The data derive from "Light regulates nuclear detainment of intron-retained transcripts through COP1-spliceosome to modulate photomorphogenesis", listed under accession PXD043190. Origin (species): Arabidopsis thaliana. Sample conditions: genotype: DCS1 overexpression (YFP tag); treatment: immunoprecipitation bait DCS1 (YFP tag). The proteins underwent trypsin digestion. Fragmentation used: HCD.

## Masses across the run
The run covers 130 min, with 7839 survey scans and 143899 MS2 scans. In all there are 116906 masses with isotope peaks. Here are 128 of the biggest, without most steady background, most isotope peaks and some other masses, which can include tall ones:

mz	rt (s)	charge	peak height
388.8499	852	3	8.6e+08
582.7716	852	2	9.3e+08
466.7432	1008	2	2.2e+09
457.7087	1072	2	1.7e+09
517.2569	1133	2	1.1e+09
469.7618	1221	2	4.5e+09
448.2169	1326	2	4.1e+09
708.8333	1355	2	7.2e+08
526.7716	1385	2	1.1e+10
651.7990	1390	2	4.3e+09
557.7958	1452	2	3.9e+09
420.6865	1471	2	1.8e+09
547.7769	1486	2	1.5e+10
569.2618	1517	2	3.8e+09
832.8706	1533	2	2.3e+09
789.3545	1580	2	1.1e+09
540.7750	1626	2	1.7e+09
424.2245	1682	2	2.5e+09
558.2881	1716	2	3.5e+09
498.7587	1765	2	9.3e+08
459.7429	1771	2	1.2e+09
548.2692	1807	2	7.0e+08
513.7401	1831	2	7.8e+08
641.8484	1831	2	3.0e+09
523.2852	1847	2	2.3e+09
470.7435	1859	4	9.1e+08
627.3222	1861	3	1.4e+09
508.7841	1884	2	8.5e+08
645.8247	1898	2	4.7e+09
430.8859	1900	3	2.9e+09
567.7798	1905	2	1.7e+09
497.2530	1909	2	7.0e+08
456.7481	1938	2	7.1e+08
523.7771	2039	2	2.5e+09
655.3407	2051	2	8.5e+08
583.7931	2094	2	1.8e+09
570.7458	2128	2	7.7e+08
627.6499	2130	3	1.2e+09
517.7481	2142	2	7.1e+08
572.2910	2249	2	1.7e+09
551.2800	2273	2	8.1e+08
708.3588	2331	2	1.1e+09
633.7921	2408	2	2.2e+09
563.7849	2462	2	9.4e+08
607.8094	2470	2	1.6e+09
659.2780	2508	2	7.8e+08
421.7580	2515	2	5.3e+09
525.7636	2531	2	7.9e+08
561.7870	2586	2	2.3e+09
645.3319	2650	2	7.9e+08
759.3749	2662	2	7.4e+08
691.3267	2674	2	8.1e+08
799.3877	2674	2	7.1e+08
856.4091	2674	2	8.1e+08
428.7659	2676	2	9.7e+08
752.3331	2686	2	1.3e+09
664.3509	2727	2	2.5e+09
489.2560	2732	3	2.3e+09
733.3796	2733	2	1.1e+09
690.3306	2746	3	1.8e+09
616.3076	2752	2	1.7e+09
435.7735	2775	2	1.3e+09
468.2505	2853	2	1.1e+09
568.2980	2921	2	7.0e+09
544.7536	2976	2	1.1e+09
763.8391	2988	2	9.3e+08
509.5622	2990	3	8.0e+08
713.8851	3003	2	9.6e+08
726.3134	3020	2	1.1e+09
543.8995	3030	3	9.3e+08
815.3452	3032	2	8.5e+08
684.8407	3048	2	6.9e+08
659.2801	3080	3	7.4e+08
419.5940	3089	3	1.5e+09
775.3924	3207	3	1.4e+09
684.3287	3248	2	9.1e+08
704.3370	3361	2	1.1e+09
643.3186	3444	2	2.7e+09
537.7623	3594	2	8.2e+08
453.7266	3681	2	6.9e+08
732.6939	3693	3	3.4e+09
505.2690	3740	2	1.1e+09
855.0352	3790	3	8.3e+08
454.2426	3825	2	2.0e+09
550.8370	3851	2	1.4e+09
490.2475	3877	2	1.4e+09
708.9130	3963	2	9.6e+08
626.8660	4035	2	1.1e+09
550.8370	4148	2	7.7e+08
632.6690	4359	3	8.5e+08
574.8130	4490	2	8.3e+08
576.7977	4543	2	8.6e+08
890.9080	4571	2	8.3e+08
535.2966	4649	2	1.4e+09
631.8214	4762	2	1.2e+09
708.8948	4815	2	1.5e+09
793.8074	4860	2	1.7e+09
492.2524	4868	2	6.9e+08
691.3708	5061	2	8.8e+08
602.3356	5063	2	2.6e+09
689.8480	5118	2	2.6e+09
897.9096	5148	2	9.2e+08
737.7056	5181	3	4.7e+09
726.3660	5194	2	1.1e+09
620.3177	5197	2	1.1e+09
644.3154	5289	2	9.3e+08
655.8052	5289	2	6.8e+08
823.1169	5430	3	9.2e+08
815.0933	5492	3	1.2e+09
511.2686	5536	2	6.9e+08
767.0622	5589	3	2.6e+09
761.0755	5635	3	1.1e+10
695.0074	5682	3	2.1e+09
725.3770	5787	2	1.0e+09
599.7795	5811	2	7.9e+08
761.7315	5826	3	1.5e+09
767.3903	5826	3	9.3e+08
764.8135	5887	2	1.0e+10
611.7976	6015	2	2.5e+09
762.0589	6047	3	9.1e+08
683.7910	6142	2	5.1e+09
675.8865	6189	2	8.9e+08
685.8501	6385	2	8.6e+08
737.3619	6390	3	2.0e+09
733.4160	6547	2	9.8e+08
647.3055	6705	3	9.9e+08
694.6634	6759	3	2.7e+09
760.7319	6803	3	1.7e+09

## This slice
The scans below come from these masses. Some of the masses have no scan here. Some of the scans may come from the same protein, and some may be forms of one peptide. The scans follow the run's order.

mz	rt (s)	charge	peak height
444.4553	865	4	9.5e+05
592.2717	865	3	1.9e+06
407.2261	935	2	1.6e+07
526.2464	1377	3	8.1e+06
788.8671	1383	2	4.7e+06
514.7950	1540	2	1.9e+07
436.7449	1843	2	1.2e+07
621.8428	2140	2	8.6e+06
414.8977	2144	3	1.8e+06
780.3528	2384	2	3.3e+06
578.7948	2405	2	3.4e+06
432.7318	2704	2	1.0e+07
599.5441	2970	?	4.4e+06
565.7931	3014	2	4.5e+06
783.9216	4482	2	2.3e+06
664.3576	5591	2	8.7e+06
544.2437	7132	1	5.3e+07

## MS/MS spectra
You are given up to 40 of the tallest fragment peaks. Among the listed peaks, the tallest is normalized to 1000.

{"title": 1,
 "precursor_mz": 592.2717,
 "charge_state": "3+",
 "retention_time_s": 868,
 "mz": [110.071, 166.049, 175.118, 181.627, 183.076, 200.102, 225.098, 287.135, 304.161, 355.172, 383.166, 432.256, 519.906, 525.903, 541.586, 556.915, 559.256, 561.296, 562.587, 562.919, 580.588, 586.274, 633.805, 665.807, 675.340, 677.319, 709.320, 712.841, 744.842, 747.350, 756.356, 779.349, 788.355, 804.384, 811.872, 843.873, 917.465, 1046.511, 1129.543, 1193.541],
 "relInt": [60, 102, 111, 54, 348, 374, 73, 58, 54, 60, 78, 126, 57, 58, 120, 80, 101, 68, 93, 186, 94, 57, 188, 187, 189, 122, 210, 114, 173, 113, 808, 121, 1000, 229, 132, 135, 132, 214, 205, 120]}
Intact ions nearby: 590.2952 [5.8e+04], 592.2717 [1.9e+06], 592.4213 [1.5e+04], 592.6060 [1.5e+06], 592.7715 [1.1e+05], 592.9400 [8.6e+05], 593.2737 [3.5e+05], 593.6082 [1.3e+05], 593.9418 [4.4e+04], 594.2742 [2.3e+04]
Shortlist:
#1 AQSASHM(ox)ELENEKER	99%
Peak annotations:
- y13++, 788.355
- y13-CH4SO++, 756.356
- b2+, 200.102
- b2-NH3+, 183.076
- y6+, 804.384
- y8+, 1046.511
- y11++, 709.320
- y9-CH4SO+, 1129.543
- y5+, 675.340
- y10-CH4SO++, 633.805
- y10++, 665.807
- y12++, 744.842
- y14-NH3++, 843.873
- y7+, 917.465
- y3+, 432.256
- y11-CH4SO++, 677.319
- y13-H2O++, 779.349
- y9+, 1193.541
- y12-CH4SO++, 712.841
- y1+, 175.118
- SASH internal, 383.166
- SH internal, 225.098
- y4+, 561.296
- imm(H), 110.071
- y13+++, 525.903
- b3+, 287.135
- parent-H2O+++, 586.274
- y2+, 304.161

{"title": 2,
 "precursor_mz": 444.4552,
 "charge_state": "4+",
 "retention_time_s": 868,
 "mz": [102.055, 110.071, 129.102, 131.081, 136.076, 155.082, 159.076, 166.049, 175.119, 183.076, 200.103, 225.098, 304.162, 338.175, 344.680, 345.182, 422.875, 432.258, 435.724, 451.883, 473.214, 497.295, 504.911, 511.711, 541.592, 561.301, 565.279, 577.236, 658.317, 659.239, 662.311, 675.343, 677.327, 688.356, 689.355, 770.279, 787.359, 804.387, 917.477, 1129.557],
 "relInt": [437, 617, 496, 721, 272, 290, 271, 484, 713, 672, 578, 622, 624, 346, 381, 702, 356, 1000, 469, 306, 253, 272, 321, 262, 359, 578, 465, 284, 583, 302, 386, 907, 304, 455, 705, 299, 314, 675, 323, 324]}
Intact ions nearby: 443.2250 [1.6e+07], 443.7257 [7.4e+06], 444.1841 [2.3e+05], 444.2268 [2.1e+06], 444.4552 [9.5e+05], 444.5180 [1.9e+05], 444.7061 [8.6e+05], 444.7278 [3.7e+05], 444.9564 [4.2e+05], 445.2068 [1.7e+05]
Same neutral mass as scan 1, in a different charge state and at about the same time. Recurring here: that scan's b2+, y1+, y2+, y3+, y4+, y5+, y6+ and y7+.
Shortlist:
#1 AQSASHM(ox)ELENEKER	99%
Peak annotations:
- y3+, 432.258
- y5+, 675.343
- SA-CO internal, 131.081
- y1+, 175.119
- y6+, 804.387
- b2-NH3+, 183.076
- y2+, 304.162
- SH internal, 225.098
- imm(H), 110.071
- y5-NH3+, 658.317
- y4+, 561.301
- b2+, 200.103
- imm(E), 102.055
- y5++, 338.175
- y9-CH4SO+, 1129.557
- y7+, 917.477
- y6-NH3+, 787.359
- SA internal, 159.076
- y11+++, 473.214

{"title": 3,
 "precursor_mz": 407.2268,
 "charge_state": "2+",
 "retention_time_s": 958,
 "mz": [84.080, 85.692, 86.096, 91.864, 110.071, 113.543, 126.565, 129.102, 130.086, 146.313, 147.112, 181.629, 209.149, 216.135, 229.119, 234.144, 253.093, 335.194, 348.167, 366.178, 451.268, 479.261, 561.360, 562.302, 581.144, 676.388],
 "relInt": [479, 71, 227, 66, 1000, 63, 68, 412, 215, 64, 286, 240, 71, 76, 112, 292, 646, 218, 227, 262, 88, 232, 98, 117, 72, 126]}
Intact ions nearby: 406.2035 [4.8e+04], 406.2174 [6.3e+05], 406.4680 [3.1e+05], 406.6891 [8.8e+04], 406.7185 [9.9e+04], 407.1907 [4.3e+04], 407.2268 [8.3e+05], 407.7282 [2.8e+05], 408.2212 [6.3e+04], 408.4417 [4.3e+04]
Shortlist:
#1 HDLITSK	99%
Peak annotations:
- imm(H), 110.071
- b2+, 253.093
- imm(K-NH3), 84.080
- y1-H2O+, 129.102
- y2+, 234.144
- y1+, 147.112
- b3+, 366.178
- b4+, 479.261
- b3-H2O+, 348.167
- imm(L/I), 86.096
- y3+, 335.194
- y1-NH3+, 130.086
- y6+, 676.388
- b5-H2O+, 562.302
- DL internal, 229.119
- y5+, 561.360
- a4+, 451.268
- y2-H2O+, 216.135

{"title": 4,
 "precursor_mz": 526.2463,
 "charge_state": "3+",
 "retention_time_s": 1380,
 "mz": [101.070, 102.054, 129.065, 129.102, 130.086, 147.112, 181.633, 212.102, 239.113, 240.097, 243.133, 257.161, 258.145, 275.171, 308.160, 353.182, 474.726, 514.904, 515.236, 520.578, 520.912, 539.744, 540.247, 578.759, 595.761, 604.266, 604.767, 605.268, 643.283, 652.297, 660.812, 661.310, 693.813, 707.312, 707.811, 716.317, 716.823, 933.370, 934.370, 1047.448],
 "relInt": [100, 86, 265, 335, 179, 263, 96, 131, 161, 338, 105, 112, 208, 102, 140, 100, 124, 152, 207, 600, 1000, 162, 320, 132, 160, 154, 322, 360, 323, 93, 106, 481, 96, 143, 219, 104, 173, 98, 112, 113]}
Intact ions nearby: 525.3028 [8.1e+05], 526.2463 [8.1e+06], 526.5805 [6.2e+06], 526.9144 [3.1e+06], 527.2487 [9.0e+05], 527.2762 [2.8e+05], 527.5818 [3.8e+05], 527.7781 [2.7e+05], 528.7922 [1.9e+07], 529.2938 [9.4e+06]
Shortlist:
#1 QQLEMEREEEQK	90%
Peak annotations:
- b2-NH3+, 240.097
- y1-H2O+, 129.102
- y1+, 147.112
- y2-NH3+, 258.145
- y1-NH3+, 130.086
- y11-NH3++ isotope, 716.823
- y8++, 539.744
- b2-H2O+, 239.113
- y9++, 604.266
- y2-H2O+, 257.161
- y10++, 660.812
- LE internal, 243.133
- y11-NH3++, 716.317
- y2+, 275.171
- a1+, 101.070
- b3-NH3+, 353.182
- y10-NH3++, 652.297
- imm(E), 102.054

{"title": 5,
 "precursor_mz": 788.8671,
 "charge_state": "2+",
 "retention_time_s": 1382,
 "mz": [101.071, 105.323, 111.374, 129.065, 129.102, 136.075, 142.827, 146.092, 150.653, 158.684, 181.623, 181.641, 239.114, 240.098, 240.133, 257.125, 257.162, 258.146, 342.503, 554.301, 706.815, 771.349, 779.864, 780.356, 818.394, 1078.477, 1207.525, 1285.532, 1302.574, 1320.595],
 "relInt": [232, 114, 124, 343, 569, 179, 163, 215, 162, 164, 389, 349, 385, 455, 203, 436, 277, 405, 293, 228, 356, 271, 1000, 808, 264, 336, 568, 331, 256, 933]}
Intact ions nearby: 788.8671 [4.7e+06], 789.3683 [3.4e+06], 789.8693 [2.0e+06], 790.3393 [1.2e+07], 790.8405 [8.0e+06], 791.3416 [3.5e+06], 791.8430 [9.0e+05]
Shortlist:
#1 QQLEMEREEEQK	90%
Peak annotations:
- parent-H2O++, 779.864
- y10+, 1320.595
- parent-NH3++, 780.356
- y1-H2O+, 129.102
- y9+, 1207.525
- b2-NH3+, 240.098
- b2+, 257.125
- y2-NH3+, 258.146
- b2-H2O+, 239.114
- b11-H2O++, 706.815
- y8+, 1078.477
- b10-NH3+, 1285.532
- y2-H2O+, 257.162
- y6+, 818.394
- b10+, 1302.574
- a1+, 101.071

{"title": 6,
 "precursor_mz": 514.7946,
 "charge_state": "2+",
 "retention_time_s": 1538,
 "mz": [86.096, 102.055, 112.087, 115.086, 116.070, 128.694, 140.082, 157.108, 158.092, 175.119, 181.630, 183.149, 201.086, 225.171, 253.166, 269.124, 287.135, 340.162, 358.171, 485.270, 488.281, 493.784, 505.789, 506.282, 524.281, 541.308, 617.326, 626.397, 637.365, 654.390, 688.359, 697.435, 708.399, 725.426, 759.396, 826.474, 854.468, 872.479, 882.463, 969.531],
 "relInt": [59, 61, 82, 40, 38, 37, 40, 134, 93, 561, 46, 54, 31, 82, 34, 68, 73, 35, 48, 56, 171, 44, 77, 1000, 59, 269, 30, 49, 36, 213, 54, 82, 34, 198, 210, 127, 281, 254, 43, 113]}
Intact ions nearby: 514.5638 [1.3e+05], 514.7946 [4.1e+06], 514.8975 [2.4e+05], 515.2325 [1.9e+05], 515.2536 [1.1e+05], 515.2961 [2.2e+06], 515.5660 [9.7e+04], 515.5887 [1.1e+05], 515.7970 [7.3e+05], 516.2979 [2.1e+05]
Shortlist:
#1 RLAAELAER	99%
Peak annotations:
- parent-NH3++, 506.282
- y1+, 175.119
- b8+, 854.468
- b5+, 541.308
- y8+, 872.479
- b6+, 654.390
- y7+, 759.396
- b7+, 725.426
- y4+, 488.281
- y1-H2O+, 157.108
- a8+, 826.474
- y1-NH3+, 158.092
- imm(R-NH3), 112.087
- a7+, 697.435
- parent-H2O++, 505.789
- y2-NH3+, 287.135
- imm(E), 102.055
- b5-NH3+, 524.281
- imm(L/I), 86.096
- y6+, 688.359
- a6+, 626.397
- y3-NH3+, 358.171
- b6-NH3+, 637.365
- b2-NH3+, 253.166
- b7-NH3+, 708.399
- AE internal, 201.086
- y5+, 617.326

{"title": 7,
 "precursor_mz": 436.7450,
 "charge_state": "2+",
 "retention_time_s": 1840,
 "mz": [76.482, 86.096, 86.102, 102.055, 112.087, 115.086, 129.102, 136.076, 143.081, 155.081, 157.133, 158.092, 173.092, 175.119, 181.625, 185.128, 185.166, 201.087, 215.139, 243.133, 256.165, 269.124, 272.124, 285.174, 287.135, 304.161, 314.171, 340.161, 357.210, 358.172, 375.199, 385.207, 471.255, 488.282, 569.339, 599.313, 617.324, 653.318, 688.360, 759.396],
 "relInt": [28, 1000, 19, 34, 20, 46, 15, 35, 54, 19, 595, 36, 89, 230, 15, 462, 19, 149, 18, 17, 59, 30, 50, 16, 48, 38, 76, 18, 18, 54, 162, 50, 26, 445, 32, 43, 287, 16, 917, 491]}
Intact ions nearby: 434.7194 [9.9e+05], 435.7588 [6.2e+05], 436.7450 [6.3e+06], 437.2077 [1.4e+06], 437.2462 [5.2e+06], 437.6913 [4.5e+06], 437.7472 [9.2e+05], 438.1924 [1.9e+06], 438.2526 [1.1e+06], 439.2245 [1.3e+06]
Against scan 6, the neutral mass is about 156.10 Da lighter. Recurring here: that scan's y1+, y4+, y5+, y6+ and y7+. Moved by the same mass: that scan's b5+ to 385.207 (b4+ here).
Shortlist:
#1 LAAELAER	99%
Peak annotations:
- imm(L/I), 86.096
- y6+, 688.360
- a2+, 157.133
- y7+, 759.396
- b2+, 185.128
- y4+, 488.282
- y5+, 617.324
- y1+, 175.119
- y3+, 375.199
- AE internal, 201.087
- AE-CO internal, 173.092
- AEL internal, 314.171
- b3+, 256.165
- y3-NH3+, 358.172
- AA internal, 143.081
- AAE internal, 272.124
- b4+, 385.207
- y2-NH3+, 287.135
- AA-CO internal, 115.086
- y5-H2O+, 599.313
- y2+, 304.161
- y1-NH3+, 158.092
- imm(E), 102.055
- y4-NH3+, 471.255
- imm(R-NH3), 112.087
- a4+, 357.210
- EL-CO internal, 215.139
- EL internal, 243.133

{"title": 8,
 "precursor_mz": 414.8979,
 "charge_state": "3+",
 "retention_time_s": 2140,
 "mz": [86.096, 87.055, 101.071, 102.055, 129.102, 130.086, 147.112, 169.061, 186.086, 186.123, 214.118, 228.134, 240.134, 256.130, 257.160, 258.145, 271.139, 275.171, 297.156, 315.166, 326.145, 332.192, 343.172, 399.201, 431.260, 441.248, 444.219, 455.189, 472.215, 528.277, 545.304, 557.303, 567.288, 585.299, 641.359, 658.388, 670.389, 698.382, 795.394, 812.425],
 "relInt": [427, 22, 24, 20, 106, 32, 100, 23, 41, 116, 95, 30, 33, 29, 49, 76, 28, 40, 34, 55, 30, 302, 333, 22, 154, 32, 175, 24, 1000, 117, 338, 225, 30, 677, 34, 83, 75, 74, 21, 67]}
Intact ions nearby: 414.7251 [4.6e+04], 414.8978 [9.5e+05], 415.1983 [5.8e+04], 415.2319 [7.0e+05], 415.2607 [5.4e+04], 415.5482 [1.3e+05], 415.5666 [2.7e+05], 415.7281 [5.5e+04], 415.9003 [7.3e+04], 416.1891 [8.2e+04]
Shortlist:
#1 RADELINVGQK	99%
Peak annotations:
- b4+, 472.215
- b5+, 585.299
- imm(L/I), 86.096
- y5+, 545.304
- b3+, 343.172
- y3+, 332.192
- a5+, 557.303
- a4+, 444.219
- y4+, 431.260
- y5-NH3+, 528.277
- NV-CO internal, 186.123
- y1-H2O+, 129.102
- y1+, 147.112
- NV internal, 214.118
- y6+, 658.388
- y2-NH3+, 258.145
- a6+, 670.389
- b6+, 698.382
- b7+, 812.425
- y3-NH3+, 315.166
- y2-H2O+, 257.160
- GQ internal, 186.086
- y2+, 275.171
- y6-NH3+, 641.359
- y1-NH3+, 130.086
- b3-NH3+, 326.145
- IN internal, 228.134
- b5-H2O+, 567.288
- NVG internal, 271.139
- imm(Q), 101.071
- b4-NH3+, 455.189
- imm(N), 87.055
- NVGQ internal, 399.201
- b7-NH3+, 795.394
- imm(E), 102.055

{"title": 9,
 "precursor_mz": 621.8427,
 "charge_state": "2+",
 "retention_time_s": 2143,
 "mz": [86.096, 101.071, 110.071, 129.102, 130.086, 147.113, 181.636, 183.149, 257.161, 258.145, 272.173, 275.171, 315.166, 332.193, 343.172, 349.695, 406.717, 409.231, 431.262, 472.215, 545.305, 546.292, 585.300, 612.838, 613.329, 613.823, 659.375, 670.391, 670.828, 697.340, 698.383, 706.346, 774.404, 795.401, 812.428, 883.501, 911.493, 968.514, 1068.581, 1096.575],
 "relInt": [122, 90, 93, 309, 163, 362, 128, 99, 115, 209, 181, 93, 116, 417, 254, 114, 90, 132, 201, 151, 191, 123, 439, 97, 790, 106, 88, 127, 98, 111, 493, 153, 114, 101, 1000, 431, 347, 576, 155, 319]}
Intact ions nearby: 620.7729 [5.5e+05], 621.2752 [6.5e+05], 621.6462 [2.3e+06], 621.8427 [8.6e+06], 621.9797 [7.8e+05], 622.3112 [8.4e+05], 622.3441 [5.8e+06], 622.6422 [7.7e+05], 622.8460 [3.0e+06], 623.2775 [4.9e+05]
The same neutral mass as scan 8, at another charge and at about the same time. The peaks in common include that scan's b5+, b6+, b7+, y1+, y2+, y3+, y4+ and y5+.
Shortlist:
#1 RADELINVGQK	99%
Peak annotations:
- b7+, 812.428
- parent-NH3++, 613.329
- b9+, 968.514
- b6+, 698.383
- b5+, 585.300
- a8+, 883.501
- y3+, 332.193
- y1+, 147.113
- b8+, 911.493
- b10+, 1096.575
- y1-H2O+, 129.102
- b3+, 343.172
- y2-NH3+, 258.145
- y4+, 431.262
- y5+, 545.305
- y1-NH3+, 130.086
- a10+, 1068.581
- b4+, 472.215
- a6+, 670.391
- imm(L/I), 86.096
- y3-NH3+, 315.166
- y2-H2O+, 257.161
- b6++, 349.695
- b7-NH3+, 795.401
- parent-H2O++, 612.838
- y2+, 275.171
- b7++, 406.717
- imm(Q), 101.071

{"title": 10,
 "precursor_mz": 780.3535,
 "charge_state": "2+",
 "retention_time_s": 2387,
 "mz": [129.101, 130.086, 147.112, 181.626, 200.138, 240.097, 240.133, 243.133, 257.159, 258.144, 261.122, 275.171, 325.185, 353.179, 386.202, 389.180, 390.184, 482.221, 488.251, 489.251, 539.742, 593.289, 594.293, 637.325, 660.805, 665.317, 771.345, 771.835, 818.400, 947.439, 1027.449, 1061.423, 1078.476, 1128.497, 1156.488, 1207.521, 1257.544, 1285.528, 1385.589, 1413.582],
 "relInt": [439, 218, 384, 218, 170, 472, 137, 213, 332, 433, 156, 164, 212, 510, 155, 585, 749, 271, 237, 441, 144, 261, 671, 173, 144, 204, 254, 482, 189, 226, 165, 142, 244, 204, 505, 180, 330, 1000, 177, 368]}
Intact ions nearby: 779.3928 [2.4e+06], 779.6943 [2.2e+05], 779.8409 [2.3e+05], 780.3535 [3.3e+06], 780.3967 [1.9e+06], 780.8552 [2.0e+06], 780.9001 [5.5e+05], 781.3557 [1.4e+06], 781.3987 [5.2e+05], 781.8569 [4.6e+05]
Compared with scan 4, this peptide measures about 17.02 Da lighter. Recurring here: that scan's y1+, y2+, y8++ and y10++.
Shortlist:
#1 (pyro)-QQLEMEREEEQK	99%
Peak annotations:
- b10+, 1285.528
- b3+, 353.179
- b9+, 1156.488
- parent-NH3++, 771.835
- b2+, 240.097
- y1-H2O+, 129.101
- y2-NH3+, 258.144
- y1+, 147.112
- b11+, 1413.582
- y2-H2O+, 257.159
- b4+, 482.221
- parent-H2O++, 771.345
- y8+, 1078.476
- y7+, 947.439
- y1-NH3+, 130.086
- LE internal, 243.133
- a3+, 325.185
- a9+, 1128.497
- y6+, 818.400
- y9+, 1207.521
- a11+, 1385.589
- b8+, 1027.449
- y2+, 275.171
- y3-H2O+, 386.202
- y10++, 660.805
- y8++, 539.742

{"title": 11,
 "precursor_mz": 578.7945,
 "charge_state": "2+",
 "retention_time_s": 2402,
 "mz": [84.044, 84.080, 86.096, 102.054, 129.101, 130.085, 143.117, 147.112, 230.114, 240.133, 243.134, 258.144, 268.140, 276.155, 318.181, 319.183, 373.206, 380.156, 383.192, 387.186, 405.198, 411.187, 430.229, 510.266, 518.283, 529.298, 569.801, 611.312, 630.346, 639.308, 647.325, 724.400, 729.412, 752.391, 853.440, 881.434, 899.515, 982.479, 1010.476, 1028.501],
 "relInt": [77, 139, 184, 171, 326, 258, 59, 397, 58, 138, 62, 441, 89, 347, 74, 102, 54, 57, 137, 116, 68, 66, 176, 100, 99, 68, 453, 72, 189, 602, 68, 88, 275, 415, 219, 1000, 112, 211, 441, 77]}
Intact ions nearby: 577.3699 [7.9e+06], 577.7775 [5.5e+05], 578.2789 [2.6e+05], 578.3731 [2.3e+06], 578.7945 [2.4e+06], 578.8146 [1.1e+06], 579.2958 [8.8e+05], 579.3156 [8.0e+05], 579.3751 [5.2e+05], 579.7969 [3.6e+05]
Shortlist:
#1 (pyro)-QREIELEEK	99%
Peak annotations:
- b7+, 881.434
- b5+, 639.308
- y2-H2O+, 258.144
- b8+, 1010.476
- b6+, 752.391
- y1+, 147.112
- y2+, 276.155
- y1-H2O+, 129.101
- y1-NH3+, 130.085
- a7+, 853.440
- a8+, 982.479
- imm(L/I), 86.096
- imm(E), 102.054
- imm(K-NH3), 84.080
- y3-H2O+, 387.186
- b4+, 510.266
- y4+, 518.283
- b2+, 268.140
- a6+, 724.400
- a1+, 84.044
- a5+, 611.312
- y5+, 647.325
- y3+, 405.198
- EI internal, 243.134
- b3-NH3+, 380.156

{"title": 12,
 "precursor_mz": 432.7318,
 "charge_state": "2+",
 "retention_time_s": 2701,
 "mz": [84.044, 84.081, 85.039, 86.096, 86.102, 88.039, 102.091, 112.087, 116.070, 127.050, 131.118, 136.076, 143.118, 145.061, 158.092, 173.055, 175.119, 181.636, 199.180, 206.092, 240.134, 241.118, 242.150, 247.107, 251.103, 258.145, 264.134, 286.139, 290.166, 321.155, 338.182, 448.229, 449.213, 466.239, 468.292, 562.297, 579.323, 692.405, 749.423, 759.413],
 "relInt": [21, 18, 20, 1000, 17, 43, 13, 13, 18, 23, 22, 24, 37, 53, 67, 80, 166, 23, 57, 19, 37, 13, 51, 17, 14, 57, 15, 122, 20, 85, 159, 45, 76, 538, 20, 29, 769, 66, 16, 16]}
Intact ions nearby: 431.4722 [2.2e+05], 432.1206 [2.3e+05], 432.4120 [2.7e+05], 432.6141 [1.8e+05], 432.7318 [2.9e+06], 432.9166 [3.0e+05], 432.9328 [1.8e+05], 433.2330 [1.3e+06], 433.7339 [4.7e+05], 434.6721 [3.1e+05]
Shortlist:
#1 DGLIQYR	99%
Peak annotations:
- imm(L/I), 86.096
- y4+, 579.323
- y3+, 466.239
- y1+, 175.119
- y2+, 338.182
- b3+, 286.139
- y2-NH3+, 321.155
- b2+, 173.055
- y3-NH3+, 449.213
- y1-NH3+, 158.092
- y5+, 692.405
- a3+, 258.145
- a2+, 145.061
- IQ internal, 242.150
- y3-H2O+, 448.229
- a1+, 88.039
- y4-NH3+, 562.297
- imm(Y), 136.076
- imm(Q-NH3), 84.044
- y4++, 290.166
- y6+, 749.423
- imm(R-NH3), 112.087

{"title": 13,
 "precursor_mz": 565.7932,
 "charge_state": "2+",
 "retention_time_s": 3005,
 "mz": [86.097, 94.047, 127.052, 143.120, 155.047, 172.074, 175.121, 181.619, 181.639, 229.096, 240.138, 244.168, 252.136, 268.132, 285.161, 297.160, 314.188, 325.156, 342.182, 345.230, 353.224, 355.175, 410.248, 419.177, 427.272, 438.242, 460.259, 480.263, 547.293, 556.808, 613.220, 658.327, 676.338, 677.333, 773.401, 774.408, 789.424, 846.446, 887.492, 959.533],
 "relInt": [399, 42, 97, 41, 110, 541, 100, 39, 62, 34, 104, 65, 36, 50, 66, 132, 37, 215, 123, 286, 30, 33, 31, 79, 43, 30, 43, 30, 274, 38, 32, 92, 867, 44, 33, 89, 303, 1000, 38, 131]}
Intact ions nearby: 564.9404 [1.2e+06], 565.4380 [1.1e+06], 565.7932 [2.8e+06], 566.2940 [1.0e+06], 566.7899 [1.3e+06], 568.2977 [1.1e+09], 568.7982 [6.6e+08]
Shortlist:
#1 GNLGIESDGLR	99%
Peak annotations:
- y8+, 846.446
- y6+, 676.338
- b2+, 172.074
- imm(L/I), 86.097
- y7+, 789.424
- y3+, 345.230
- y5+, 547.293
- b4-NH3+, 325.156
- y9+, 959.533
- b4+, 342.182
- b2-NH3+, 155.047
- y1+, 175.121
- y6-H2O+, 658.327
- b3+, 285.161
- b3-NH3+, 268.132
- y4+, 460.259
- a4+, 314.188
- b5-NH3+, 438.242

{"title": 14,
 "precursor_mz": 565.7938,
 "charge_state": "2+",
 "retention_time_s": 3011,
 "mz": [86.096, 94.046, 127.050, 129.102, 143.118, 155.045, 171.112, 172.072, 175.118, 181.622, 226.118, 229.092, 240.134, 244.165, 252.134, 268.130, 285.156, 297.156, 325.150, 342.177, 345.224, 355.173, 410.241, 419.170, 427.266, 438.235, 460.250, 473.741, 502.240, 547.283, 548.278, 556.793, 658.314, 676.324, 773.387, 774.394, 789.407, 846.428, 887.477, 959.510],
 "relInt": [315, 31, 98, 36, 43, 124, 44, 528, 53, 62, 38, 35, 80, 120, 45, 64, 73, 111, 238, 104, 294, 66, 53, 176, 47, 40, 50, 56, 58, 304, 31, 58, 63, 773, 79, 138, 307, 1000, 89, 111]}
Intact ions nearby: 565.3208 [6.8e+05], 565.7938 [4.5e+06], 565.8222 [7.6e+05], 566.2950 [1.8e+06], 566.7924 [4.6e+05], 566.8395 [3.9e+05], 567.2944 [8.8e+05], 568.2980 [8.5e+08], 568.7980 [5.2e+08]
The same precursor as scan 13 and at about the same time. Shared peaks include scan 13's b4+, y1+, y3+, y4+, y5+, y6+, y7+ and y8+.
Shortlist:
#1 GNLGIESDGLR	99%
Peak annotations:
- y8+, 846.428
- y6+, 676.324
- b2+, 172.072
- imm(L/I), 86.096
- y7+, 789.407
- y5+, 547.283
- y3+, 345.224
- b4-NH3+, 325.150
- b2-NH3+, 155.045
- y9+, 959.510
- b4+, 342.177
- b3+, 285.156
- b3-NH3+, 268.130
- y6-H2O+, 658.314
- parent-H2O++, 556.793
- y1+, 175.118
- y4+, 460.250
- LG internal, 171.112
- LG-CO internal, 143.118
- b5-NH3+, 438.235

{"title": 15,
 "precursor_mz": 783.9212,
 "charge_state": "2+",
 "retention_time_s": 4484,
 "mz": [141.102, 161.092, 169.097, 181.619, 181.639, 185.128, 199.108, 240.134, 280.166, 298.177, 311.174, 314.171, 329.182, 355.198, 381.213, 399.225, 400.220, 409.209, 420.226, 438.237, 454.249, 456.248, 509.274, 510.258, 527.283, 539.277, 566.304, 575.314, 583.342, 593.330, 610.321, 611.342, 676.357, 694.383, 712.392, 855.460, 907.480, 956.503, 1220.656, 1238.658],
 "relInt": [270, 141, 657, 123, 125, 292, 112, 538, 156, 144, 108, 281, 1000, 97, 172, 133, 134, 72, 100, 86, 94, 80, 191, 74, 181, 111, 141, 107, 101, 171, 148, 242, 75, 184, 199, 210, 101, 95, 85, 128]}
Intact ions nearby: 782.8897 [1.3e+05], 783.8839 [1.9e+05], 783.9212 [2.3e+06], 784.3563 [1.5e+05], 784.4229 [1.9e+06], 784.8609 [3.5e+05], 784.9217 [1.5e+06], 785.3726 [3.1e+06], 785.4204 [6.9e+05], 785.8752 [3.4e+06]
Shortlist:
#1 LAEPTVTPVGTTAPAAA	90%
Peak annotations:
- y4+, 329.182
- AP internal, 169.097
- APA internal, 240.134
- b2+, 185.128
- b3+, 314.171
- AP-CO internal, 141.102
- b6+, 611.342
- y10+, 855.460
- b7+, 712.392
- b7-H2O+, 694.383
- PVGTTA internal, 527.283
- b6-H2O+, 593.330
- PTV-H2O internal, 280.166
- PTV internal, 298.177
- y2+, 161.092
- y5+, 400.220
- PTVT internal, 399.225
- b13+, 1238.658
- PT internal, 199.108
- y4-H2O+, 311.174
- a6+, 583.342
- TPVG internal, 355.198
- y11+, 956.503
- b13-H2O+, 1220.656
- PVGTT internal, 456.248

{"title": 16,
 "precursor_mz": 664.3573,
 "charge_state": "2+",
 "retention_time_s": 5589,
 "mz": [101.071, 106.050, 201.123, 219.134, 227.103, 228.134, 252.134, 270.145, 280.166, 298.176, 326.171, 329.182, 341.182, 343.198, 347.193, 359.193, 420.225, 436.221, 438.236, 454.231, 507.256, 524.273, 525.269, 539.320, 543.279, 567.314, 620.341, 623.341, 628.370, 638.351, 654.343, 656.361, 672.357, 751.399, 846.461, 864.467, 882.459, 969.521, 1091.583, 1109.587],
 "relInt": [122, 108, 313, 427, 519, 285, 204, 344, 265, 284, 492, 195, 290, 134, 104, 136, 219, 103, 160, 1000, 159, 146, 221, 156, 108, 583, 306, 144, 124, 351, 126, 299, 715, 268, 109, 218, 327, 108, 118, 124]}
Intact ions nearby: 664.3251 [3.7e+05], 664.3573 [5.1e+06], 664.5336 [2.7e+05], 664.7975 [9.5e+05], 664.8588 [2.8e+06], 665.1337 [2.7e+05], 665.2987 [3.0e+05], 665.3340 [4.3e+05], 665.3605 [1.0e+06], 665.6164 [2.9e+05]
Shortlist:
#1 LSSAPSLPEVQLS	99%
Peak annotations:
- PEVQ internal, 454.231
- y6+, 672.357
- PEVQL internal, 567.314
- PE internal, 227.103
- PEV internal, 326.171
- y2+, 219.134
- b7-H2O+, 638.351
- b3-H2O+, 270.145
- b9+, 882.459
- b2+, 201.123
- b7+, 656.361
- b4-H2O+, 341.182
- VQ internal, 228.134
- PSL internal, 298.176
- PSL-H2O internal, 280.166
- b6-H2O+, 525.269
- y3-H2O+, 329.182
- b5-H2O+, 438.236
- PSLPE internal, 524.273
- PSLPEV internal, 623.341
- b4+, 359.193
- y6-H2O+, 654.343
- a7+, 628.370
- b11+, 1109.587
- imm(Q), 101.071
- b11-H2O+, 1091.583
- b6+, 543.279
- y1+, 106.050
- y9+, 969.521
- y3+, 347.193

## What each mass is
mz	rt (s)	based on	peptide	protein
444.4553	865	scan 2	AQSASHM(ox)ELENEKER	TIF3A1
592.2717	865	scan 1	AQSASHM(ox)ELENEKER	TIF3A1
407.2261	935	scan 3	HDLITSK	TIF3A1
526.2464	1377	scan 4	QQLEMEREEEQK	TIF3A1
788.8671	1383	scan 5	QQLEMEREEEQK	TIF3A1
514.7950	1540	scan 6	RLAAELAER	TIF3A1
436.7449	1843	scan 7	LAAELAER	TIF3A1
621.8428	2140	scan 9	RADELINVGQK	TIF3A1
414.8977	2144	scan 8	RADELINVGQK	TIF3A1
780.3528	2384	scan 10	(pyro)-QQLEMEREEEQK	TIF3A1
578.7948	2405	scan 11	(pyro)-QREIELEEK	TIF3A1
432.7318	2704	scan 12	DGLIQYR	TIF3A1
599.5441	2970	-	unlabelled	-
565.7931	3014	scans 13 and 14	GNLGIESDGLR	TIF3A1
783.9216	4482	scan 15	LAEPTVTPVGTTAPAAA	TIF3A1
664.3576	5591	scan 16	LSSAPSLPEVQLS	TIF3A1
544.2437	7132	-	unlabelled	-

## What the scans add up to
- Scans 1, 2, 3, 4, 5, 6, 7, 8, 9, 10, 11, 12, 13, 14, 15 and 16: 11 peptides of Eukaryotic translation initiation factor 3 subunit A (TIF3A1, Q9LD55). These scans cover residues 13-23, 31-37, 68-74, 336-350, 428-440, 509-519, 581-592, 607-615, 842-850 and 869-885 of its 987 residues.